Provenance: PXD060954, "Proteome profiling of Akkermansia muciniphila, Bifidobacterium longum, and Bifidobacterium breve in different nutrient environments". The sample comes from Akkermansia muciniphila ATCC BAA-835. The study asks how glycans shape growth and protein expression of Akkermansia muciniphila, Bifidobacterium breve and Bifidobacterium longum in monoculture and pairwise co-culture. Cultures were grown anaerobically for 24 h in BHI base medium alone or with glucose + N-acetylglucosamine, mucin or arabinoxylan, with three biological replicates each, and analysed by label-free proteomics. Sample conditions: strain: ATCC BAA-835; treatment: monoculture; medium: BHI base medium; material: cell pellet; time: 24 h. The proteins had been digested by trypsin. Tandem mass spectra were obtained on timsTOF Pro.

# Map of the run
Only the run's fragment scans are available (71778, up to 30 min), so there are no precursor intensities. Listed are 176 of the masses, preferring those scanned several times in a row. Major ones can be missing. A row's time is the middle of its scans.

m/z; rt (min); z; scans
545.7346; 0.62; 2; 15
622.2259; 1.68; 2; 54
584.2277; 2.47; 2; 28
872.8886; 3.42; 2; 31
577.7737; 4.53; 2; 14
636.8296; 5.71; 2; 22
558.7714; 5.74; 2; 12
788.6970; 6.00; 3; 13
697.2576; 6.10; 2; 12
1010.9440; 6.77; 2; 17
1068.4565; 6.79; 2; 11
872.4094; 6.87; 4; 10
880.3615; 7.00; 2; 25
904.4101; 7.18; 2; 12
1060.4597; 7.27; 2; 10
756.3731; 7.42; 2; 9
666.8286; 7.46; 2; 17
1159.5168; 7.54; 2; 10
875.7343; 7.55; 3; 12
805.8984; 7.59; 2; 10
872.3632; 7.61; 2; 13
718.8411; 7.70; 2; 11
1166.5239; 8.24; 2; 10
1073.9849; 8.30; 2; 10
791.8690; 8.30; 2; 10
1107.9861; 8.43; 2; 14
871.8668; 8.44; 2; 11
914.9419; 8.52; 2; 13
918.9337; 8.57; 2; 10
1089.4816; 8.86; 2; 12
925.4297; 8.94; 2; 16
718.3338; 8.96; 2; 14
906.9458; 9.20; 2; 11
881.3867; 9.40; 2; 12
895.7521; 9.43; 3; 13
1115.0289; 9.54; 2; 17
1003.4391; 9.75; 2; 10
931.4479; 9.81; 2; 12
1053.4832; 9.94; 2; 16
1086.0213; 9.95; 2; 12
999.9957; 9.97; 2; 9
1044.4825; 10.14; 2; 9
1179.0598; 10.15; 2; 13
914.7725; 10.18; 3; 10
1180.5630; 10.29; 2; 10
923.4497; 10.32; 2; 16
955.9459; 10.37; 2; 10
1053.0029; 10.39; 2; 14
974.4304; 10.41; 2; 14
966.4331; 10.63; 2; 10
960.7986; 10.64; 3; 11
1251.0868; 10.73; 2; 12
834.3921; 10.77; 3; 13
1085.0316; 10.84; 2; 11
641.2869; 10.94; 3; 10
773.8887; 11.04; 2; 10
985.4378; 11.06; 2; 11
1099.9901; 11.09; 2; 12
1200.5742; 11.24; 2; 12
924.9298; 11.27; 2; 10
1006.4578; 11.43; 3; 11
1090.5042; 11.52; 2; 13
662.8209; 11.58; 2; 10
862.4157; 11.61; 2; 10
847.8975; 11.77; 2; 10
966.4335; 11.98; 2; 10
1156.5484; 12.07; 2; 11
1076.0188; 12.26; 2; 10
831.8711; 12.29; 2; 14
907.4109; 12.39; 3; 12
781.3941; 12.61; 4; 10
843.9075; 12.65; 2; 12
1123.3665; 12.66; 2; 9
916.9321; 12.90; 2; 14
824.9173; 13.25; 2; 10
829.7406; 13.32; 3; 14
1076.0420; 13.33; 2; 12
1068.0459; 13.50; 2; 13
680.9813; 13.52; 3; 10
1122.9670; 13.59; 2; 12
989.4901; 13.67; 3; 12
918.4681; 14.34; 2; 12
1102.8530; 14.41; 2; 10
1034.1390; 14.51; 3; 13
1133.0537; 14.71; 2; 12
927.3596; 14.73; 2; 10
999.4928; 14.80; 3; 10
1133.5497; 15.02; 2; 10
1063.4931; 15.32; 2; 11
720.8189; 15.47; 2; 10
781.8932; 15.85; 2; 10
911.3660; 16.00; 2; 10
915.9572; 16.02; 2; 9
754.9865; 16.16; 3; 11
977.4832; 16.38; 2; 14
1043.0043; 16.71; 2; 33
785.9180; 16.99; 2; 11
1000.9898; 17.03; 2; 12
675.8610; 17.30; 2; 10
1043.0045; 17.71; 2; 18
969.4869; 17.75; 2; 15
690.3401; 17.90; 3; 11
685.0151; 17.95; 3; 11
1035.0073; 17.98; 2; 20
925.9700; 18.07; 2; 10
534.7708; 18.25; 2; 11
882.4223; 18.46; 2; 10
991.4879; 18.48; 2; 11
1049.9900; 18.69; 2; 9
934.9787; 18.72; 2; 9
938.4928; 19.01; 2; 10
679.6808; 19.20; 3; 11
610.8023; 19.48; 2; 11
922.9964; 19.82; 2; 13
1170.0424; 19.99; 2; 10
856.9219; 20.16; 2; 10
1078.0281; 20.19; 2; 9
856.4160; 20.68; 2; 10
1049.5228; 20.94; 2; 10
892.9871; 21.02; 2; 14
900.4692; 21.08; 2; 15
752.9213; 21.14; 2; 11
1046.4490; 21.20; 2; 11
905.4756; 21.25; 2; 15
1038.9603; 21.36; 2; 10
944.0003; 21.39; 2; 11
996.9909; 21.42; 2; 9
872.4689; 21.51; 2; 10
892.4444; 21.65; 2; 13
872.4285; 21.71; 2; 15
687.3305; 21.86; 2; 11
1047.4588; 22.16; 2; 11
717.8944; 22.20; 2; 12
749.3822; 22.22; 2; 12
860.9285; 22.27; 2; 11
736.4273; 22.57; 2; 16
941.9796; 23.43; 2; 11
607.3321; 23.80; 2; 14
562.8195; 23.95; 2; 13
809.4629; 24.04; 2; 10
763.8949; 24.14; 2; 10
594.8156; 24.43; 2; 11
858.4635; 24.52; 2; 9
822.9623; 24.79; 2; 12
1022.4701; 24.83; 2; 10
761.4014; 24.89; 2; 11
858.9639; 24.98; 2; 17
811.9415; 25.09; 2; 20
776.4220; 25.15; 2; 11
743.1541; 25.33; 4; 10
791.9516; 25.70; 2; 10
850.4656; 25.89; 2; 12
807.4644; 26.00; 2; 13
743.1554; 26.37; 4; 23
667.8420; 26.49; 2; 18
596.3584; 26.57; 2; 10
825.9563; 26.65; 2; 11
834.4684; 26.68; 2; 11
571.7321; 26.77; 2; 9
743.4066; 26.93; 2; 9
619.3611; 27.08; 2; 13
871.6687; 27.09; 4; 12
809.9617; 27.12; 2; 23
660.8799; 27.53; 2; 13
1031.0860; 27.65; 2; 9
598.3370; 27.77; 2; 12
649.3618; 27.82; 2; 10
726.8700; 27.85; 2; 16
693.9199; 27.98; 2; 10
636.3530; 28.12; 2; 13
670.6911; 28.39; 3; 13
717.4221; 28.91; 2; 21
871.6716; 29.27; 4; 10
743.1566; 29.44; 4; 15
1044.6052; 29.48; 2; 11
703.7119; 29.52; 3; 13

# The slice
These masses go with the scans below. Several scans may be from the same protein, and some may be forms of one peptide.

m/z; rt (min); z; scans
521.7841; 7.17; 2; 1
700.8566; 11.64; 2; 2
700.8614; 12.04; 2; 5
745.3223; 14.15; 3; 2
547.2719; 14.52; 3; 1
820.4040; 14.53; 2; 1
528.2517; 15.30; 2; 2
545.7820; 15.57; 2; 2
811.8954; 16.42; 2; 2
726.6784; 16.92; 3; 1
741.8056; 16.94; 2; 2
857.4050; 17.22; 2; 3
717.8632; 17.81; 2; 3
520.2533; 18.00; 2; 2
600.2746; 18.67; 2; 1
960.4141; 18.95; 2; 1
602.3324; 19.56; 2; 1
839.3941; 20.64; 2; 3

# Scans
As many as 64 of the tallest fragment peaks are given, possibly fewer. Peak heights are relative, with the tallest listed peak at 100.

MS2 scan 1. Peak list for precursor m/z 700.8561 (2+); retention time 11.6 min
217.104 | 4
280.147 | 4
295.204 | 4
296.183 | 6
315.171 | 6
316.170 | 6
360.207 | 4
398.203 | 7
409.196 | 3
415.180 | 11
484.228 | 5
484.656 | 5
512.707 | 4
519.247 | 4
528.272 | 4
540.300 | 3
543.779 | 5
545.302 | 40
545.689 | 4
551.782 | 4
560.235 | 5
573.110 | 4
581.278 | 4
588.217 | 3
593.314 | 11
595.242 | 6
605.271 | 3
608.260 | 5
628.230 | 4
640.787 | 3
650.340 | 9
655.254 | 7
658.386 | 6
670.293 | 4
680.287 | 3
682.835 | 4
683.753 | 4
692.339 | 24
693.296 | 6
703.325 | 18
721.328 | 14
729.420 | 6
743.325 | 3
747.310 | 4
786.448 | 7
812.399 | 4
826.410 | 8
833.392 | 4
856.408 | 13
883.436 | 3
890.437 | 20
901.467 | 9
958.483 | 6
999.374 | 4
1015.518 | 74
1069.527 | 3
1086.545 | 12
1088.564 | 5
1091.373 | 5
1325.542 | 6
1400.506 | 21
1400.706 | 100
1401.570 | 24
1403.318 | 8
What each peak is: b3 315.171, y5-17 528.272, y12^2 543.779, y5 545.302, y13^2 593.314, y14^2 650.340, y6 658.386, precursor-17^2 692.339, y7 729.420, b9 743.325, y8 786.448, b10 856.408, y9 901.467, y10 958.483, y11 1015.518, y12-17 1069.527, y12 1086.545, precursor 1400.706
Best candidate: TNVAGGN[+0.9840]GAIGNLNK - confident
From: Restriction modification system DNA specificity domain (Amuc_1914, B2UNL1)

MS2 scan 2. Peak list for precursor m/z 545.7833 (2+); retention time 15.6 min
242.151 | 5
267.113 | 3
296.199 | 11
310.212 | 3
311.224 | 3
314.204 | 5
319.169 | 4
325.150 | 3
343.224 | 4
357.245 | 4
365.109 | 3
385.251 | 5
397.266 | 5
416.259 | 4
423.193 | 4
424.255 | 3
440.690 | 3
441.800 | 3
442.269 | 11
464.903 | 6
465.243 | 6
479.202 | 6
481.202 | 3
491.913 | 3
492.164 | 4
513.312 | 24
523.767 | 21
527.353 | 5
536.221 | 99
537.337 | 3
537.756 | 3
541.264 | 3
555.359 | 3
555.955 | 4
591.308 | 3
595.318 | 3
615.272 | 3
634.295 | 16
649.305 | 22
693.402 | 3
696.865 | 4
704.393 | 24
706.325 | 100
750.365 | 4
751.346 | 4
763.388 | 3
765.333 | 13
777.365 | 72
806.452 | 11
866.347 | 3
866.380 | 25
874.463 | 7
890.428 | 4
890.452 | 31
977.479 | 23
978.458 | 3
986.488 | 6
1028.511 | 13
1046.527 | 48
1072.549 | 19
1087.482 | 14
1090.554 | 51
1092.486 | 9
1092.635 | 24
What each peak is: int. LAG 242.151, b3-18 296.199, b3 314.204, y3 319.169, b4 385.251, b5-18 424.255, b5 442.269, y4 479.202, a6 527.353, y5 536.221, b6-18 537.337, b6 555.359, y6 649.305, y7 706.325, y8 777.365, y9 890.452, y10 977.479
Best candidate: LSLAGIGC[+57.0215]GSR - confident
From: Oxidoreductase domain protein (Amuc_2166, B2UPU5)

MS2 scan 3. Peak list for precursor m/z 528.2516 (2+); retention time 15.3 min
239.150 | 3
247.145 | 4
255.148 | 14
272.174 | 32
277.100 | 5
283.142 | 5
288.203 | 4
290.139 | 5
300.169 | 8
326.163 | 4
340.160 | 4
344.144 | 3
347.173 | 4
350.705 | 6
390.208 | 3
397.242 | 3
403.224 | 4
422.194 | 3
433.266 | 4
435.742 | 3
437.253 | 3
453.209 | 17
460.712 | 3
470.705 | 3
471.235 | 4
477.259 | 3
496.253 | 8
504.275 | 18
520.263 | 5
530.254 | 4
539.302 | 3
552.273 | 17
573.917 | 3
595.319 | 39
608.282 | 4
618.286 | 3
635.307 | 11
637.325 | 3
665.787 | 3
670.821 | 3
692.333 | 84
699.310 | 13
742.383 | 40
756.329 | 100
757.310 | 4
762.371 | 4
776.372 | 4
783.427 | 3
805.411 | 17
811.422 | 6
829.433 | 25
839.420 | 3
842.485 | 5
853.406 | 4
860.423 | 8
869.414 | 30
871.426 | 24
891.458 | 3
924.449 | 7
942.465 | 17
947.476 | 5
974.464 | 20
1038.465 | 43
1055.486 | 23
What each peak is: a2 272.174, b2 300.169, y3 453.209, precursor-64^2 496.253, y4 552.273, y5-64 635.307, y6-64 692.333, y5 699.310, y6 756.329, y7-64 805.411, y7 869.414, precursor 1055.486
Best candidate: WLGM[+15.9949]VYDR - confident
From: Oxidoreductase domain protein (Amuc_2166, B2UPU5)
Looks chimeric with: LAEFGTVYR (2+), giving y5 595.319, y6 742.383, y7 871.426, y8 942.465

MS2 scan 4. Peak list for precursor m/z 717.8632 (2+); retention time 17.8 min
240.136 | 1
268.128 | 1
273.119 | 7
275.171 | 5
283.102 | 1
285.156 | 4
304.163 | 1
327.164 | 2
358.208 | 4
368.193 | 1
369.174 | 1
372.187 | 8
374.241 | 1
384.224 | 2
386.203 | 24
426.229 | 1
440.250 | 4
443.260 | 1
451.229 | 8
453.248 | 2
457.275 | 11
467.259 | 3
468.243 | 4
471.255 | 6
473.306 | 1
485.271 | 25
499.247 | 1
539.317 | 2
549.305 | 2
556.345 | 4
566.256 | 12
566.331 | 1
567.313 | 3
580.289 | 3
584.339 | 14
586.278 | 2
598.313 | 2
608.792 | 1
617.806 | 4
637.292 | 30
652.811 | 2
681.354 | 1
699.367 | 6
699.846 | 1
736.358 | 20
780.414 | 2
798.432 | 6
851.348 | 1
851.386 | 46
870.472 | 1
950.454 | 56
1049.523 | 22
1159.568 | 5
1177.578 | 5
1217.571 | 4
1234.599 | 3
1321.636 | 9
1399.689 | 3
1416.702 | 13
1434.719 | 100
What each peak is: b3-18 240.136, int. SGQ 273.119, int. GQV 285.156, y2 304.163, a4 358.208, b4-18 368.193, b4-17 369.174, int. SGQV 372.187, int. GQVV 384.224, b4 386.203, y3 451.229, a5 457.275, b5-18 467.259, b5-17 468.243, b5 485.271, a6 556.345, y4 566.256, b6-18 566.331, b6-17 567.313, y10-18^2 580.289, b6 584.339, y11^2 617.806, y5 637.292, y12-17^2 652.811, b7-18 681.354, b7 699.367, y6 736.358, b8 798.432, y7 851.386, y8 950.454, y9 1049.523, y10-18 1159.568, y10 1177.578, y11-17 1217.571, y11 1234.599, y12 1321.636, precursor 1434.719
Best candidate: LSGQVVDVADFER - confident
From: Oxidoreductase domain protein (Amuc_2166, B2UPU5)

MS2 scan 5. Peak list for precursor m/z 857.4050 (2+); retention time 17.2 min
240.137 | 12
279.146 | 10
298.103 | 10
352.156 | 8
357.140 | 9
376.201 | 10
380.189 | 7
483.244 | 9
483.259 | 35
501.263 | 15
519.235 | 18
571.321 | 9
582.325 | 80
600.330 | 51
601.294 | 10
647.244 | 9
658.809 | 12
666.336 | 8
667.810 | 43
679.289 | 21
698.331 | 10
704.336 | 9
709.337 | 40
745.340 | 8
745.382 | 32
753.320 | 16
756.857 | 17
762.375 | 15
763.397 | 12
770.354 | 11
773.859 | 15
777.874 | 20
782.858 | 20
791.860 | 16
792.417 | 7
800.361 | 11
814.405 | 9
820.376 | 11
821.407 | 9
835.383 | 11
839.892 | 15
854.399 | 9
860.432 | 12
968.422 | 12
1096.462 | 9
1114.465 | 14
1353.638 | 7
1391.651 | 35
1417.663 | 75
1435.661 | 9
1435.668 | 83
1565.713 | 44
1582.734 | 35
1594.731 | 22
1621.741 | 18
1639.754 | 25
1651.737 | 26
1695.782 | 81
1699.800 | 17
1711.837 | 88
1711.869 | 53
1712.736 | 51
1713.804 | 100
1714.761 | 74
What each peak is: no ion series assigned
Best candidate: none found

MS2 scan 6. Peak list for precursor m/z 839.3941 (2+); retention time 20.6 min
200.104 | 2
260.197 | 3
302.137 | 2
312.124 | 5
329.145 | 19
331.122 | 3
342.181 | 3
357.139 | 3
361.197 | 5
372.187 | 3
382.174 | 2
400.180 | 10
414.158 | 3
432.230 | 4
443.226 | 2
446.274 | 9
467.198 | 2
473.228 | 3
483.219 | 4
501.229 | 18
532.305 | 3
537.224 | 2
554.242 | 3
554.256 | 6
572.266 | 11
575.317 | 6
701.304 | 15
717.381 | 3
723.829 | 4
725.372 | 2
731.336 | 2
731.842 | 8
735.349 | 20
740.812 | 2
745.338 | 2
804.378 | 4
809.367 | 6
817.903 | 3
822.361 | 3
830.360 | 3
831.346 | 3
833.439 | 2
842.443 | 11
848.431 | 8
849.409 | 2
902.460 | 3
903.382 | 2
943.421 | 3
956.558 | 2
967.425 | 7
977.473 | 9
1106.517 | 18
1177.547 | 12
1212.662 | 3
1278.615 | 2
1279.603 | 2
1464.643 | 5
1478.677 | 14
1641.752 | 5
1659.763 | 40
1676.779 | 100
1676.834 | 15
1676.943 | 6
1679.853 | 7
What each peak is: b2 200.104, y2 260.197, b3 329.145, a4 372.187, b4-18 382.174, b4 400.180, y3 446.274, b5-18 483.219, b5 501.229, b6-18 554.256, b6 572.266, y4 575.317, b7 701.304, y12-17^2 731.336, y5 735.349, y6 848.431, y7 977.473, y8 1106.517, y9 1177.547, y12 1478.677
Best candidate: AQEATAEEIC[+57.0215]EWLK - confident
From: Oxidoreductase domain protein (Amuc_2166, B2UPU5)

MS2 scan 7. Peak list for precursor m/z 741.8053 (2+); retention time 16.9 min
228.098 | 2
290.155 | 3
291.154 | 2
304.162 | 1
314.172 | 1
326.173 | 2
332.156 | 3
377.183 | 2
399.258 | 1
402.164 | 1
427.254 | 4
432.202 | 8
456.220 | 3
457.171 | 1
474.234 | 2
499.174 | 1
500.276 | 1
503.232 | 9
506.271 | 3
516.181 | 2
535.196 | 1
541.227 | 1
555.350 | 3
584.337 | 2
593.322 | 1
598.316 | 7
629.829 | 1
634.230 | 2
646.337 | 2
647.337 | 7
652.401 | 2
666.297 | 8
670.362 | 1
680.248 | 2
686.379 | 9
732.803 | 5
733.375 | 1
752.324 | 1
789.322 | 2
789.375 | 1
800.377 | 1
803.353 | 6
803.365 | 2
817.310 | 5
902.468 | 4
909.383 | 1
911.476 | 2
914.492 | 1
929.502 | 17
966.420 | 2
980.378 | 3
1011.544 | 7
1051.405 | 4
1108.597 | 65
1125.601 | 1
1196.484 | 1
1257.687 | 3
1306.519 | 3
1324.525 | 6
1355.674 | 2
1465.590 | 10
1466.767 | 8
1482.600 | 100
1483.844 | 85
What each peak is: b4 402.164, y3 432.202, b5-18 499.174, y4 503.232, y8^2 541.227, y5 666.297, b6 680.248, precursor-18^2 732.803, y6 803.365, b7 817.310, y7 966.420, b8 980.378, b9 1051.405, y9 1196.484, y10-18 1306.519, y10 1324.525, precursor 1482.600
Best candidate: GTQDDYHYAPC[+57.0215]R - fairly confident
From: Oxidoreductase domain protein (Amuc_2166, B2UPU5)

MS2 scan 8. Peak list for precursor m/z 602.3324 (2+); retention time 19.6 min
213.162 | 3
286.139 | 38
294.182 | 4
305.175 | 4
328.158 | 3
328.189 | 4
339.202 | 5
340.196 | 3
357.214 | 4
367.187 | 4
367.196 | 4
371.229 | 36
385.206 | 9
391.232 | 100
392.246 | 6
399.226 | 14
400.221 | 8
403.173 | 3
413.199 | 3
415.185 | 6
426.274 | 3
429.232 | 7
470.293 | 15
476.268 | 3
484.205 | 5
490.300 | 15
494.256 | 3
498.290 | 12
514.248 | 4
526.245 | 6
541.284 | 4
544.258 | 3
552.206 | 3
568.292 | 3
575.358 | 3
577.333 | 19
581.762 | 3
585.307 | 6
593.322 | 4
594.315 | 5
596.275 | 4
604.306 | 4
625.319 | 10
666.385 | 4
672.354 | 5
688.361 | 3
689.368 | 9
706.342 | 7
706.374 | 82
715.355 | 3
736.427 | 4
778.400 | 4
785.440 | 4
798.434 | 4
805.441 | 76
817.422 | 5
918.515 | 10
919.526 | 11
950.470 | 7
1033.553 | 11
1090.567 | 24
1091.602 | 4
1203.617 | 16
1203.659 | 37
What each peak is: b3 286.139, y2 294.182, a4 371.229, int. GDLV 385.206, y3 391.232, b4 399.226, int. ESVP 413.199, int. LVES 429.232, a5 470.293, y4 490.300, b5 498.290, y5 577.333, precursor-18^2 593.322, y6-18 688.361, y6 706.374, y7 805.441, y9 1033.553, y10 1090.567, precursor 1203.659
Best candidate: LGDLVESVPFK - confident
From: Restriction modification system DNA specificity domain (Amuc_1914, B2UNL1)

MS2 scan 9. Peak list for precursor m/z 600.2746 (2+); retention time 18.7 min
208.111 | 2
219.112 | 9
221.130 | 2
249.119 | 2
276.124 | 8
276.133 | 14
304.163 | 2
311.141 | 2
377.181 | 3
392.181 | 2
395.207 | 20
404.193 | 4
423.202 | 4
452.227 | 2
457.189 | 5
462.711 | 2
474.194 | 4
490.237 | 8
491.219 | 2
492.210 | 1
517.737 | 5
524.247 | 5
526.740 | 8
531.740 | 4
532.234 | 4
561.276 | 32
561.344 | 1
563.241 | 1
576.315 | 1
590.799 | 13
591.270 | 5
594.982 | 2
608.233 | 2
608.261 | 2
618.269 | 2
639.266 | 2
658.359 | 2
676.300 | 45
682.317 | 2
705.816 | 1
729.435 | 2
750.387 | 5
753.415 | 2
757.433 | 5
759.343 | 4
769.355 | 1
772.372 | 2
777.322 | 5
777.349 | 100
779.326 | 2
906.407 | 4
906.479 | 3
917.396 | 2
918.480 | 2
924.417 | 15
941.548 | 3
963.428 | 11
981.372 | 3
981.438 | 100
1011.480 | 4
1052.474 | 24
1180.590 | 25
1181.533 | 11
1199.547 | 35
What each peak is: b2 219.112, b3 276.133, y2 304.163, int. AGFT 377.181, a4 395.207, b4 423.202, y7^2 462.711, int. TDAW 474.194, y3 490.237, y8^2 491.219, y9-18^2 517.737, b5 524.247, y9^2 526.740, y4 561.276, precursor-18^2 591.270, b6 639.266, y5 676.300, y6-18 759.343, y6 777.349, y7-18 906.407, y7 924.417, y8-18 963.428, y8 981.438, y9 1052.474, precursor 1199.547
Best candidate: FAGFTDAWER - confident
From: Restriction modification system DNA specificity domain (Amuc_1914, B2UNL1)

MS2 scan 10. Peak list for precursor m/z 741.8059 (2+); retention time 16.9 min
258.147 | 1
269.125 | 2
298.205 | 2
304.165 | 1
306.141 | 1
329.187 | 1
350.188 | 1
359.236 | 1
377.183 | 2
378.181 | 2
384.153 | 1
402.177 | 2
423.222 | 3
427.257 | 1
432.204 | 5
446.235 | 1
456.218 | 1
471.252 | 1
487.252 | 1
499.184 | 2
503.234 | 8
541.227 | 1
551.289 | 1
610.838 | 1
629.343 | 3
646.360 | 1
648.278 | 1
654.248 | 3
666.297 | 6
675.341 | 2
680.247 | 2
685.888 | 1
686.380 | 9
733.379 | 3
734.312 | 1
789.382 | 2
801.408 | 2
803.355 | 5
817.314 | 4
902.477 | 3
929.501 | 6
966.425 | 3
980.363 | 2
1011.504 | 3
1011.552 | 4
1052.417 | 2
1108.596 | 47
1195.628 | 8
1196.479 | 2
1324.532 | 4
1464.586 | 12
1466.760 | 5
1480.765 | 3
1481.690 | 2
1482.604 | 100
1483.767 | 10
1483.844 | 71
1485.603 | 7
The same precursor as scan 7 and at about the same time. Recurring here: that scan's y3, y4, y5, y6, y7, y8^2, y9 and y10.
What each peak is: b3-18 269.125, b4-18 384.153, y6^2 402.177, y3 432.204, b5-18 499.184, y4 503.234, y8^2 541.227, y10-17^2 654.248, y5 666.297, b6 680.247, y6 803.355, b7 817.314, y7 966.425, b8 980.363, y9 1196.479, y10 1324.532, precursor 1482.604
Best candidate: GTQDDYHYAPC[+57.0215]R - fairly confident
From: Oxidoreductase domain protein (Amuc_2166, B2UPU5)

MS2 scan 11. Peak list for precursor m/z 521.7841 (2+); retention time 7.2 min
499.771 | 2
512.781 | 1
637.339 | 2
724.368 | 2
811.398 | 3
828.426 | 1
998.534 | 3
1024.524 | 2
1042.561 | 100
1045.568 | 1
What each peak is: precursor-18^2 512.781, y5-17 637.339, y6-17 724.368, y7-17 811.398, y7 828.426, precursor 1042.561
Best candidate: TLSSPRPER - tentative
From: Oxidoreductase domain protein (Amuc_2166, B2UPU5), if the peptide is right

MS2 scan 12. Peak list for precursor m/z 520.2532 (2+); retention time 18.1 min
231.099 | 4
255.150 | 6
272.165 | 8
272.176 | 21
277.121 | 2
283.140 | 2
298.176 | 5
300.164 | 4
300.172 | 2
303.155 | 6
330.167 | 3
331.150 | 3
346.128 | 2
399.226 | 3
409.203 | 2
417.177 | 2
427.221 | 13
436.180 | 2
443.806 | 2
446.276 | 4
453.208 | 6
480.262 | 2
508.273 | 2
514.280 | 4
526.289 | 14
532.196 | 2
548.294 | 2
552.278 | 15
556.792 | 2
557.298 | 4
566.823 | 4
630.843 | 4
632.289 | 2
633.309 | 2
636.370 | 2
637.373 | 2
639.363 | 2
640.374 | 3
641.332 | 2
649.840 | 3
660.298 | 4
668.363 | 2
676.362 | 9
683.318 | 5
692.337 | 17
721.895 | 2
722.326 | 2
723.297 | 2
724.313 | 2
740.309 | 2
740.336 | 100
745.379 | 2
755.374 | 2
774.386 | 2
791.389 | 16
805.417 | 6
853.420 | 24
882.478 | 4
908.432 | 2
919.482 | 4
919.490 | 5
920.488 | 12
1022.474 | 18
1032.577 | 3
Compared with scan 3, the neutral mass is about 16.00 Da lighter. The peaks in common include that scan's b2, y3 and y4. Shifted by that mass: scan 3's y5 to 683.318, y6 to 740.336, y7 to 853.420.
What each peak is: a2 272.176, b2 300.172, y7^2 427.221, y3-17 436.180, y3 453.208, y4 552.278, y5 683.318, y6-18 722.326, y6 740.336, y7 853.420
Best candidate: WLGMVYDR - confident
From: Oxidoreductase domain protein (Amuc_2166, B2UPU5)

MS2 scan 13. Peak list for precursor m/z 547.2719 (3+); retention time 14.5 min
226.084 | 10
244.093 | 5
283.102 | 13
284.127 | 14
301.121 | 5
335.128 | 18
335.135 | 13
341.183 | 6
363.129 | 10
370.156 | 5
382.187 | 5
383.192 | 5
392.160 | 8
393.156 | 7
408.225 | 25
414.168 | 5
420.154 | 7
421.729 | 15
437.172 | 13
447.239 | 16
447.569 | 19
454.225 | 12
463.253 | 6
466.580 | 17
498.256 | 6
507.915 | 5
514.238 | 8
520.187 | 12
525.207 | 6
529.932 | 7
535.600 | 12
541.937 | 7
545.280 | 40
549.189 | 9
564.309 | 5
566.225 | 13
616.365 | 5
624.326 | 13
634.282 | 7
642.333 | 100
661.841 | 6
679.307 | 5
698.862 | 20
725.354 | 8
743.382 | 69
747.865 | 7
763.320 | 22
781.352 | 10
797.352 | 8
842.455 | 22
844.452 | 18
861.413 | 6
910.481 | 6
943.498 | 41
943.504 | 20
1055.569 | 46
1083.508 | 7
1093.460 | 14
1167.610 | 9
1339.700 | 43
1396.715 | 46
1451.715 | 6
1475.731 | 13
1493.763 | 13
What each peak is: b2-18 226.084, b2 244.093, b3-18 283.102, int. PHF 382.187, y4 408.225, y8^2 421.729, b5-18 437.172, y13^3 447.239, y13^3 iso1 447.569, y9-18^2 463.253, int. PGEIT 498.256, y5 545.280, b6-18 566.225, y6 642.333, y13-17^2 661.841, b7-18 679.307, y14^2 698.862, y7 743.382, y8 842.455, y9 943.498, y11-18 1167.610, y13 1339.700, y14 1396.715
Best candidate: ENGPGEITVTPHFGGK - confident
From: Oxidoreductase domain protein (Amuc_2166, B2UPU5)

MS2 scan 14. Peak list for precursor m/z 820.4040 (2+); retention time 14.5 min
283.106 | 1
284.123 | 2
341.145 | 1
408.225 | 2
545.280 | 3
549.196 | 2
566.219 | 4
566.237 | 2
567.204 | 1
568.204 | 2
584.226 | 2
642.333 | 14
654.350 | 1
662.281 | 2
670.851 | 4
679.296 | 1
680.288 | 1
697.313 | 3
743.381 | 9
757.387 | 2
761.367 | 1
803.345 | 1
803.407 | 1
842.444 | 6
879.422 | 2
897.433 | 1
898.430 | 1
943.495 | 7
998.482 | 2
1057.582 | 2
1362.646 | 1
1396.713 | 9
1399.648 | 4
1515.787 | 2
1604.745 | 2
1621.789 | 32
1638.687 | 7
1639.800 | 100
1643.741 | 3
Same neutral mass as scan 13, at another charge and at about the same time. The peaks in common include that scan's y4, y5, y6, y7, y8, y9 and y14.
What each peak is: b3-18 283.106, int. PGE 284.123, int. GPGE 341.145, y4 408.225, y5 545.280, b6-18 566.219, b6-17 567.204, b6 584.226, y6 642.333, b7-18 679.296, b7-17 680.288, b7 697.313, y7 743.381, y8 842.444, b9-18 879.422, b9 897.433, y9 943.495, b10 998.482, b13-17 1362.646, y14 1396.713, precursor 1639.800
Best candidate: ENGPGEITVTPHFGGK - confident
From: Oxidoreductase domain protein (Amuc_2166, B2UPU5)

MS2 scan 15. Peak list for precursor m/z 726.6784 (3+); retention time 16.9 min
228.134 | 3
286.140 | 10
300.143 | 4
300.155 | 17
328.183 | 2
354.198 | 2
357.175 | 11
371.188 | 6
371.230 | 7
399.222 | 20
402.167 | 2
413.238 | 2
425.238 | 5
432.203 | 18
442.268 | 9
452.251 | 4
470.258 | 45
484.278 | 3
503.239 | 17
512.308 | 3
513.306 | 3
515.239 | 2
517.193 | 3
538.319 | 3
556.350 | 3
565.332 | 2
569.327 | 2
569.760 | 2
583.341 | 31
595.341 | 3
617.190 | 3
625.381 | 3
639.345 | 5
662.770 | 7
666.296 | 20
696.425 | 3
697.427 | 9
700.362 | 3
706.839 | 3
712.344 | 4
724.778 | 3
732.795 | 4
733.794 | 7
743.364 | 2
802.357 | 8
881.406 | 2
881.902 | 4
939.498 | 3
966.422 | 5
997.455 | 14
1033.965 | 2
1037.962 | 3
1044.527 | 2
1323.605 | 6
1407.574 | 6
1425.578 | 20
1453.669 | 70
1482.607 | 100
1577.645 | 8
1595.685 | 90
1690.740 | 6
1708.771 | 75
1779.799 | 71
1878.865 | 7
Relative to scan 10, this peptide measures about 695.42 Da heavier. The peaks in common include scan 10's y3, y4, y5 and y7.
What each peak is: int. ADV 286.140, b3 300.155, int. ADVA 357.175, a4 371.230, b4 399.222, y3 432.203, a5 442.268, b5-18 452.251, b5 470.258, y4 503.239, b6-18 565.332, b6 583.341, y10^2 662.770, y5 666.296, b7 696.425, y12-18^2 732.795, y15-18^2 881.406, y15-17^2 881.902, y7 966.422, y17^2 997.455, y11-18 1407.574, y11 1425.578, y12 1482.607, y13 1595.685, y14-18 1690.740, y14 1708.771, y15 1779.799, y16 1878.865
Best candidate: LADVAIIGTQDDYHYAPC[+57.0215]R - confident
From: Oxidoreductase domain protein (Amuc_2166, B2UPU5)

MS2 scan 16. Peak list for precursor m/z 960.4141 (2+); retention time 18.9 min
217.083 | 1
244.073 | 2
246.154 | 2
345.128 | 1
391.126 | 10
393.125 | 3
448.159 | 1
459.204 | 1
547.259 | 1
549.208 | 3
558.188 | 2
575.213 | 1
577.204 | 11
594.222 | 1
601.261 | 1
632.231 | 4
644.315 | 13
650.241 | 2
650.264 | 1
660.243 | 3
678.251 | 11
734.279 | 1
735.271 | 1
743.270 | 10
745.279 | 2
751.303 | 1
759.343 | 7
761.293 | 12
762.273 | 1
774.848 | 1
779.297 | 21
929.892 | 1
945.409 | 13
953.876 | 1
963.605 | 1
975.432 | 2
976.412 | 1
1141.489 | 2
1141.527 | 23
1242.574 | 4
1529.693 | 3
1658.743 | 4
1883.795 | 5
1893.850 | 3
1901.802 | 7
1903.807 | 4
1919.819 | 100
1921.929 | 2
What each peak is: b2-18 244.073, y2 246.154, b3 391.126, y4 547.259, a4 549.208, b4 577.204, y5 644.315, b5-18 660.243, b5 678.251, a6 751.303, y6 759.343, b6-18 761.293, b6 779.297, y8 945.409, b8 975.432, y10 1141.527, y11 1242.574, y13 1529.693, y14 1658.743, precursor 1919.819
Best candidate: C[+57.0215]TEWTTPVGEDPWDAR - confident
From: Oxidoreductase domain protein (Amuc_2166, B2UPU5)

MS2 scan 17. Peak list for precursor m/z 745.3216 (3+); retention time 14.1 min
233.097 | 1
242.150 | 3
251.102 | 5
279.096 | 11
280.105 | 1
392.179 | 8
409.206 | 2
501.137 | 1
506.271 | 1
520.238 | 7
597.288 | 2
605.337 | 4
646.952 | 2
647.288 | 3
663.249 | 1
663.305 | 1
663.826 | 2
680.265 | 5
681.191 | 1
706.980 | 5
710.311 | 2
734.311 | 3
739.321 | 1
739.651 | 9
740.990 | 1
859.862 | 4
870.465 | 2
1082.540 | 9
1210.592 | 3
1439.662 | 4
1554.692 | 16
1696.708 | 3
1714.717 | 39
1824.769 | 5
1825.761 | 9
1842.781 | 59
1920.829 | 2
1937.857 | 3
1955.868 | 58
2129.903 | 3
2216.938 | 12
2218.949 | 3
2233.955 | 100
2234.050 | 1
What each peak is: int. LQ 242.150, a2 251.102, b2 279.096, b3 392.179, y4 506.271, b4 520.238, y10-17^2 597.288, y5 605.337, b5-17 663.249, y11^2 663.305, b5 680.265, y17^3 706.980, precursor-18^3 739.321, precursor-17^3 739.651, y7 870.465, y9 1082.540, y10 1210.592, y12 1439.662, y13 1554.692, y14-18 1696.708, y14 1714.717, y15-18 1824.769, y15-17 1825.761, y15 1842.781, y16-18 1937.857, y16 1955.868, precursor 2233.955
Best candidate: DYLQC[+57.0215]DNDQPDHQVSIMR - confident
From: Oxidoreductase domain protein (Amuc_2166, B2UPU5)

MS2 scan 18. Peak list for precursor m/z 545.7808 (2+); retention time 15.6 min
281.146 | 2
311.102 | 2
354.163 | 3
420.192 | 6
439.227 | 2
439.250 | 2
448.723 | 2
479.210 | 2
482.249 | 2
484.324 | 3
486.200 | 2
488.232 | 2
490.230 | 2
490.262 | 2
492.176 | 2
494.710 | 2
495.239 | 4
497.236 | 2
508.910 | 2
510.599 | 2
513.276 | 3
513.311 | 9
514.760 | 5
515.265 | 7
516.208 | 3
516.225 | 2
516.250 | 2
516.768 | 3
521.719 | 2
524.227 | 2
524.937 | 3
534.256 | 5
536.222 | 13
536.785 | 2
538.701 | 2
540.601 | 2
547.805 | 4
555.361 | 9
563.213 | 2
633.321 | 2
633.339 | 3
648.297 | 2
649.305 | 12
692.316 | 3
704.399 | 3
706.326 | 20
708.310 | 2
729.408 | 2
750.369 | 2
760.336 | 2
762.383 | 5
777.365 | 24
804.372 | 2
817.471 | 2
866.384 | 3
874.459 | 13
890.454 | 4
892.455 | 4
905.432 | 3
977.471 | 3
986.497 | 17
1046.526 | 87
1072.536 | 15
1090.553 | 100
Same precursor as scan 2 and at about the same time. Shared peaks include scan 2's b6, y4, y5, y6, y7, y8, y9 and y10.
What each peak is: y4 479.210, y5 536.222, precursor-18^2 536.785, b6 555.361, y6 649.305, y7 706.326, y8-17 760.336, y8 777.365, y9 890.454, y10 977.471
Best candidate: LSLAGIGC[+57.0215]GSR - fairly confident
From: Oxidoreductase domain protein (Amuc_2166, B2UPU5)

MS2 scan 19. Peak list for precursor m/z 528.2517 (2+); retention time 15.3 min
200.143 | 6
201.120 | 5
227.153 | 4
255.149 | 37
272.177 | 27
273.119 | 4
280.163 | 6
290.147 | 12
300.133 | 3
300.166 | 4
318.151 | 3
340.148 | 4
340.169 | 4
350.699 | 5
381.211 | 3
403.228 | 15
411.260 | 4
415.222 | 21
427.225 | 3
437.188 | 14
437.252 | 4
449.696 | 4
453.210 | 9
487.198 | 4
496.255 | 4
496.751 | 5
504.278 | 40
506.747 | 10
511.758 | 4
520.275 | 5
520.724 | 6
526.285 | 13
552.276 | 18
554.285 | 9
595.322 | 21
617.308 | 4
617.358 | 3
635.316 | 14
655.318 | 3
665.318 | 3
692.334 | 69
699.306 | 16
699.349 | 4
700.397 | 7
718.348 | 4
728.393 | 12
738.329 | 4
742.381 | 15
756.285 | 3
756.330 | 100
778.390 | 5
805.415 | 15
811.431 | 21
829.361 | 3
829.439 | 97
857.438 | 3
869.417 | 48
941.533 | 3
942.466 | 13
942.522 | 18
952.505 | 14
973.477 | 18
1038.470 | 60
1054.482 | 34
Same precursor as scan 3 and at about the same time. The peaks in common include that scan's b2, y3, y4, y5, y6 and y7.
What each peak is: a2 272.177, y2-17 273.119, y2 290.147, b2 300.166, y3 453.210, precursor-64^2 496.255, y4 552.276, y5-64 635.316, y6-64 692.334, y5 699.306, y6-18 738.329, y6 756.330, y7-64 805.415, y7 869.417
Best candidate: WLGM[+15.9949]VYDR - confident
From: Oxidoreductase domain protein (Amuc_2166, B2UPU5)

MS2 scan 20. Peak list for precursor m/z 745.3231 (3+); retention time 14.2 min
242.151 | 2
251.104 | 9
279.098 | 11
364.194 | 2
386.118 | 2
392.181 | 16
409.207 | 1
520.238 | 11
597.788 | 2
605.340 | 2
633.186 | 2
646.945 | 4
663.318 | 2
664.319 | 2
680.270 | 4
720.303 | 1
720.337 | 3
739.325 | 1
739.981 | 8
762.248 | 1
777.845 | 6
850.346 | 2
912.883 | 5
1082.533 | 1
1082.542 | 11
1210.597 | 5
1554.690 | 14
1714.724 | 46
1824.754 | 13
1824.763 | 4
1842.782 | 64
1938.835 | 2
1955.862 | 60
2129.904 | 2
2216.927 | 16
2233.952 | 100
Same precursor as scan 17 and at about the same time. The peaks in common include that scan's y5, y9, y10, y11^2, y13, y14, y15 and y16.
What each peak is: int. LQ 242.151, a2 251.104, b2 279.098, b3 392.181, b4 520.238, y5 605.340, y11^2 663.318, b5 680.270, y12^2 720.337, precursor-18^3 739.325, y13^2 777.845, y15-18^2 912.883, y9 1082.542, y10 1210.597, y13 1554.690, y14 1714.724, y15-18 1824.763, y15 1842.782, y16-17 1938.835, y16 1955.862, precursor 2233.952
Best candidate: DYLQC[+57.0215]DNDQPDHQVSIMR - confident
From: Oxidoreductase domain protein (Amuc_2166, B2UPU5)

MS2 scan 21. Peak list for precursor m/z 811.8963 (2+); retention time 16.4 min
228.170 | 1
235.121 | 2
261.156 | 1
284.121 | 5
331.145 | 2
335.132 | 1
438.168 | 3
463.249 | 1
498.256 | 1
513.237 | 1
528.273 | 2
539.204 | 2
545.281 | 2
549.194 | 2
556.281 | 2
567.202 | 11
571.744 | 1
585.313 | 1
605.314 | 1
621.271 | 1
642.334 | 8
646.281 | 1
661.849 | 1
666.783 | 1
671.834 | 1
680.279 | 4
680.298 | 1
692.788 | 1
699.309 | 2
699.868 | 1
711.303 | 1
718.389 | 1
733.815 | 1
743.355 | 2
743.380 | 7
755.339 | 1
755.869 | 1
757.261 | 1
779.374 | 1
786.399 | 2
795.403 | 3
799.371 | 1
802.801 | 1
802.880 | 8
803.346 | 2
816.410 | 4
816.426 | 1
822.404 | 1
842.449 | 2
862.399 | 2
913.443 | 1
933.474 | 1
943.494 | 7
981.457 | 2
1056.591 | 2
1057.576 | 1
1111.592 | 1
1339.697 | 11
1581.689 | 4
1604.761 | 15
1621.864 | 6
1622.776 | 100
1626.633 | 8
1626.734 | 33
Against scan 14, the neutral mass is about 17.02 Da lighter. Recurring here: that scan's y5, y6, y7, y8 and y9. Shifted by that mass: scan 14's b6 to 567.202, b10 to 981.457.
What each peak is: y3 261.156, int. PGE 284.121, b5 438.168, y9-18^2 463.249, int. PGEIT 498.256, y5 545.281, b6-18 549.194, b6 567.202, y6 642.334, y13-17^2 661.849, b7 680.279, y7 743.380, precursor-18^2 802.880, y8 842.449, b9-18 862.399, y9 943.494, b10 981.457, y10 1056.591, y13 1339.697, precursor 1622.776
Best candidate: EN[-17.0265]GPGEITVTPHFGGK - leaning
From: Oxidoreductase domain protein (Amuc_2166, B2UPU5), if the peptide is right

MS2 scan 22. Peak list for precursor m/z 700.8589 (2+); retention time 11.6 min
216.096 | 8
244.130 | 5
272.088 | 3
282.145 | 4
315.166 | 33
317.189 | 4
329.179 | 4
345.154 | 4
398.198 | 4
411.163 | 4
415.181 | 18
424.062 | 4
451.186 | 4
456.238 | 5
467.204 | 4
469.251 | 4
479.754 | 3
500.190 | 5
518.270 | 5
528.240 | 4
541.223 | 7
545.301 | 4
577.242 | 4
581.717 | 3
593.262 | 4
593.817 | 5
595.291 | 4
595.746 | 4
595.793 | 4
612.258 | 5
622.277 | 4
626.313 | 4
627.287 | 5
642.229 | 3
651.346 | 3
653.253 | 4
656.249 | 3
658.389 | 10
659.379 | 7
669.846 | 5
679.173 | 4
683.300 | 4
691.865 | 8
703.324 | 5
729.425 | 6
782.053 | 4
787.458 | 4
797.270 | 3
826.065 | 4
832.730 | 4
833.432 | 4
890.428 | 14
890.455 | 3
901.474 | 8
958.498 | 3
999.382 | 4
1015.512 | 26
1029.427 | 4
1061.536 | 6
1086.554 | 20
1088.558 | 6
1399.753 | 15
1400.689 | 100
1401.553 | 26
Same precursor as scan 1 and at about the same time. Shared peaks include that scan's b3, y5, y6, y7, y9, y10, y11 and y12.
What each peak is: b2 216.096, y2-17 244.130, b3 315.166, y10^2 479.754, y5 545.301, y6 658.389, precursor-18^2 691.865, y7 729.425, y9 901.474, y10 958.498, y11 1015.512, y12 1086.554
Best candidate: TNVAGGN[+0.9840]GAIGNLNK - fairly confident
From: Restriction modification system DNA specificity domain (Amuc_1914, B2UNL1)

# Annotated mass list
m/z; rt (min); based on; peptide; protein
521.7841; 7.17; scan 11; TLSSPRPER (uncertain); Oxidoreductase domain protein (B2UPU5), if the peptide is right
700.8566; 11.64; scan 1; TNVAGGN[+0.9840]GAIGNLNK; Restriction modification system DNA specificity domain (B2UNL1)
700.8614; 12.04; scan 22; TNVAGGN[+0.9840]GAIGNLNK; Restriction modification system DNA specificity domain (B2UNL1)
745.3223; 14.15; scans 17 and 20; DYLQC[+57.0215]DNDQPDHQVSIMR; Oxidoreductase domain protein (B2UPU5)
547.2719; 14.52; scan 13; ENGPGEITVTPHFGGK; Oxidoreductase domain protein (B2UPU5)
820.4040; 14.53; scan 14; ENGPGEITVTPHFGGK; Oxidoreductase domain protein (B2UPU5)
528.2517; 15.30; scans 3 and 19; WLGM[+15.9949]VYDR; Oxidoreductase domain protein (B2UPU5)
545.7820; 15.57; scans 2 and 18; LSLAGIGC[+57.0215]GSR; Oxidoreductase domain protein (B2UPU5)
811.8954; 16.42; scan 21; EN[-17.0265]GPGEITVTPHFGGK (uncertain); Oxidoreductase domain protein (B2UPU5), if the peptide is right
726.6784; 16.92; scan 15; LADVAIIGTQDDYHYAPC[+57.0215]R; Oxidoreductase domain protein (B2UPU5)
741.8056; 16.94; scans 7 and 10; GTQDDYHYAPC[+57.0215]R; Oxidoreductase domain protein (B2UPU5)
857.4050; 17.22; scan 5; not assigned; -
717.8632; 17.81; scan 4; LSGQVVDVADFER; Oxidoreductase domain protein (B2UPU5)
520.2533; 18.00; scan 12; WLGMVYDR; Oxidoreductase domain protein (B2UPU5)
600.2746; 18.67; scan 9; FAGFTDAWER; Restriction modification system DNA specificity domain (B2UNL1)
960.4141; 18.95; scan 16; C[+57.0215]TEWTTPVGEDPWDAR; Oxidoreductase domain protein (B2UPU5)
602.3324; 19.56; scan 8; LGDLVESVPFK; Restriction modification system DNA specificity domain (B2UNL1)
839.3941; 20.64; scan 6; AQEATAEEIC[+57.0215]EWLK; Oxidoreductase domain protein (B2UPU5)

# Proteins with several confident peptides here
- Scans 1, 8, 9 and 22: 3 peptides of Restriction modification system DNA specificity domain (Amuc_1914, B2UNL1). These scans cover residues 12-21, 141-155 and 231-241 of its 386 residues.
- Scans 2, 3, 4, 6, 7, 10, 12, 13, 14, 15, 16, 17, 18, 19 and 20: 9 peptides of Oxidoreductase domain protein (Amuc_2166, B2UPU5). These scans cover residues 7-17, 75-93, 234-249, 260-281, 288-305, 342-357 and 419-431 of its 440 residues. Scans 11 and 21 may belong here too.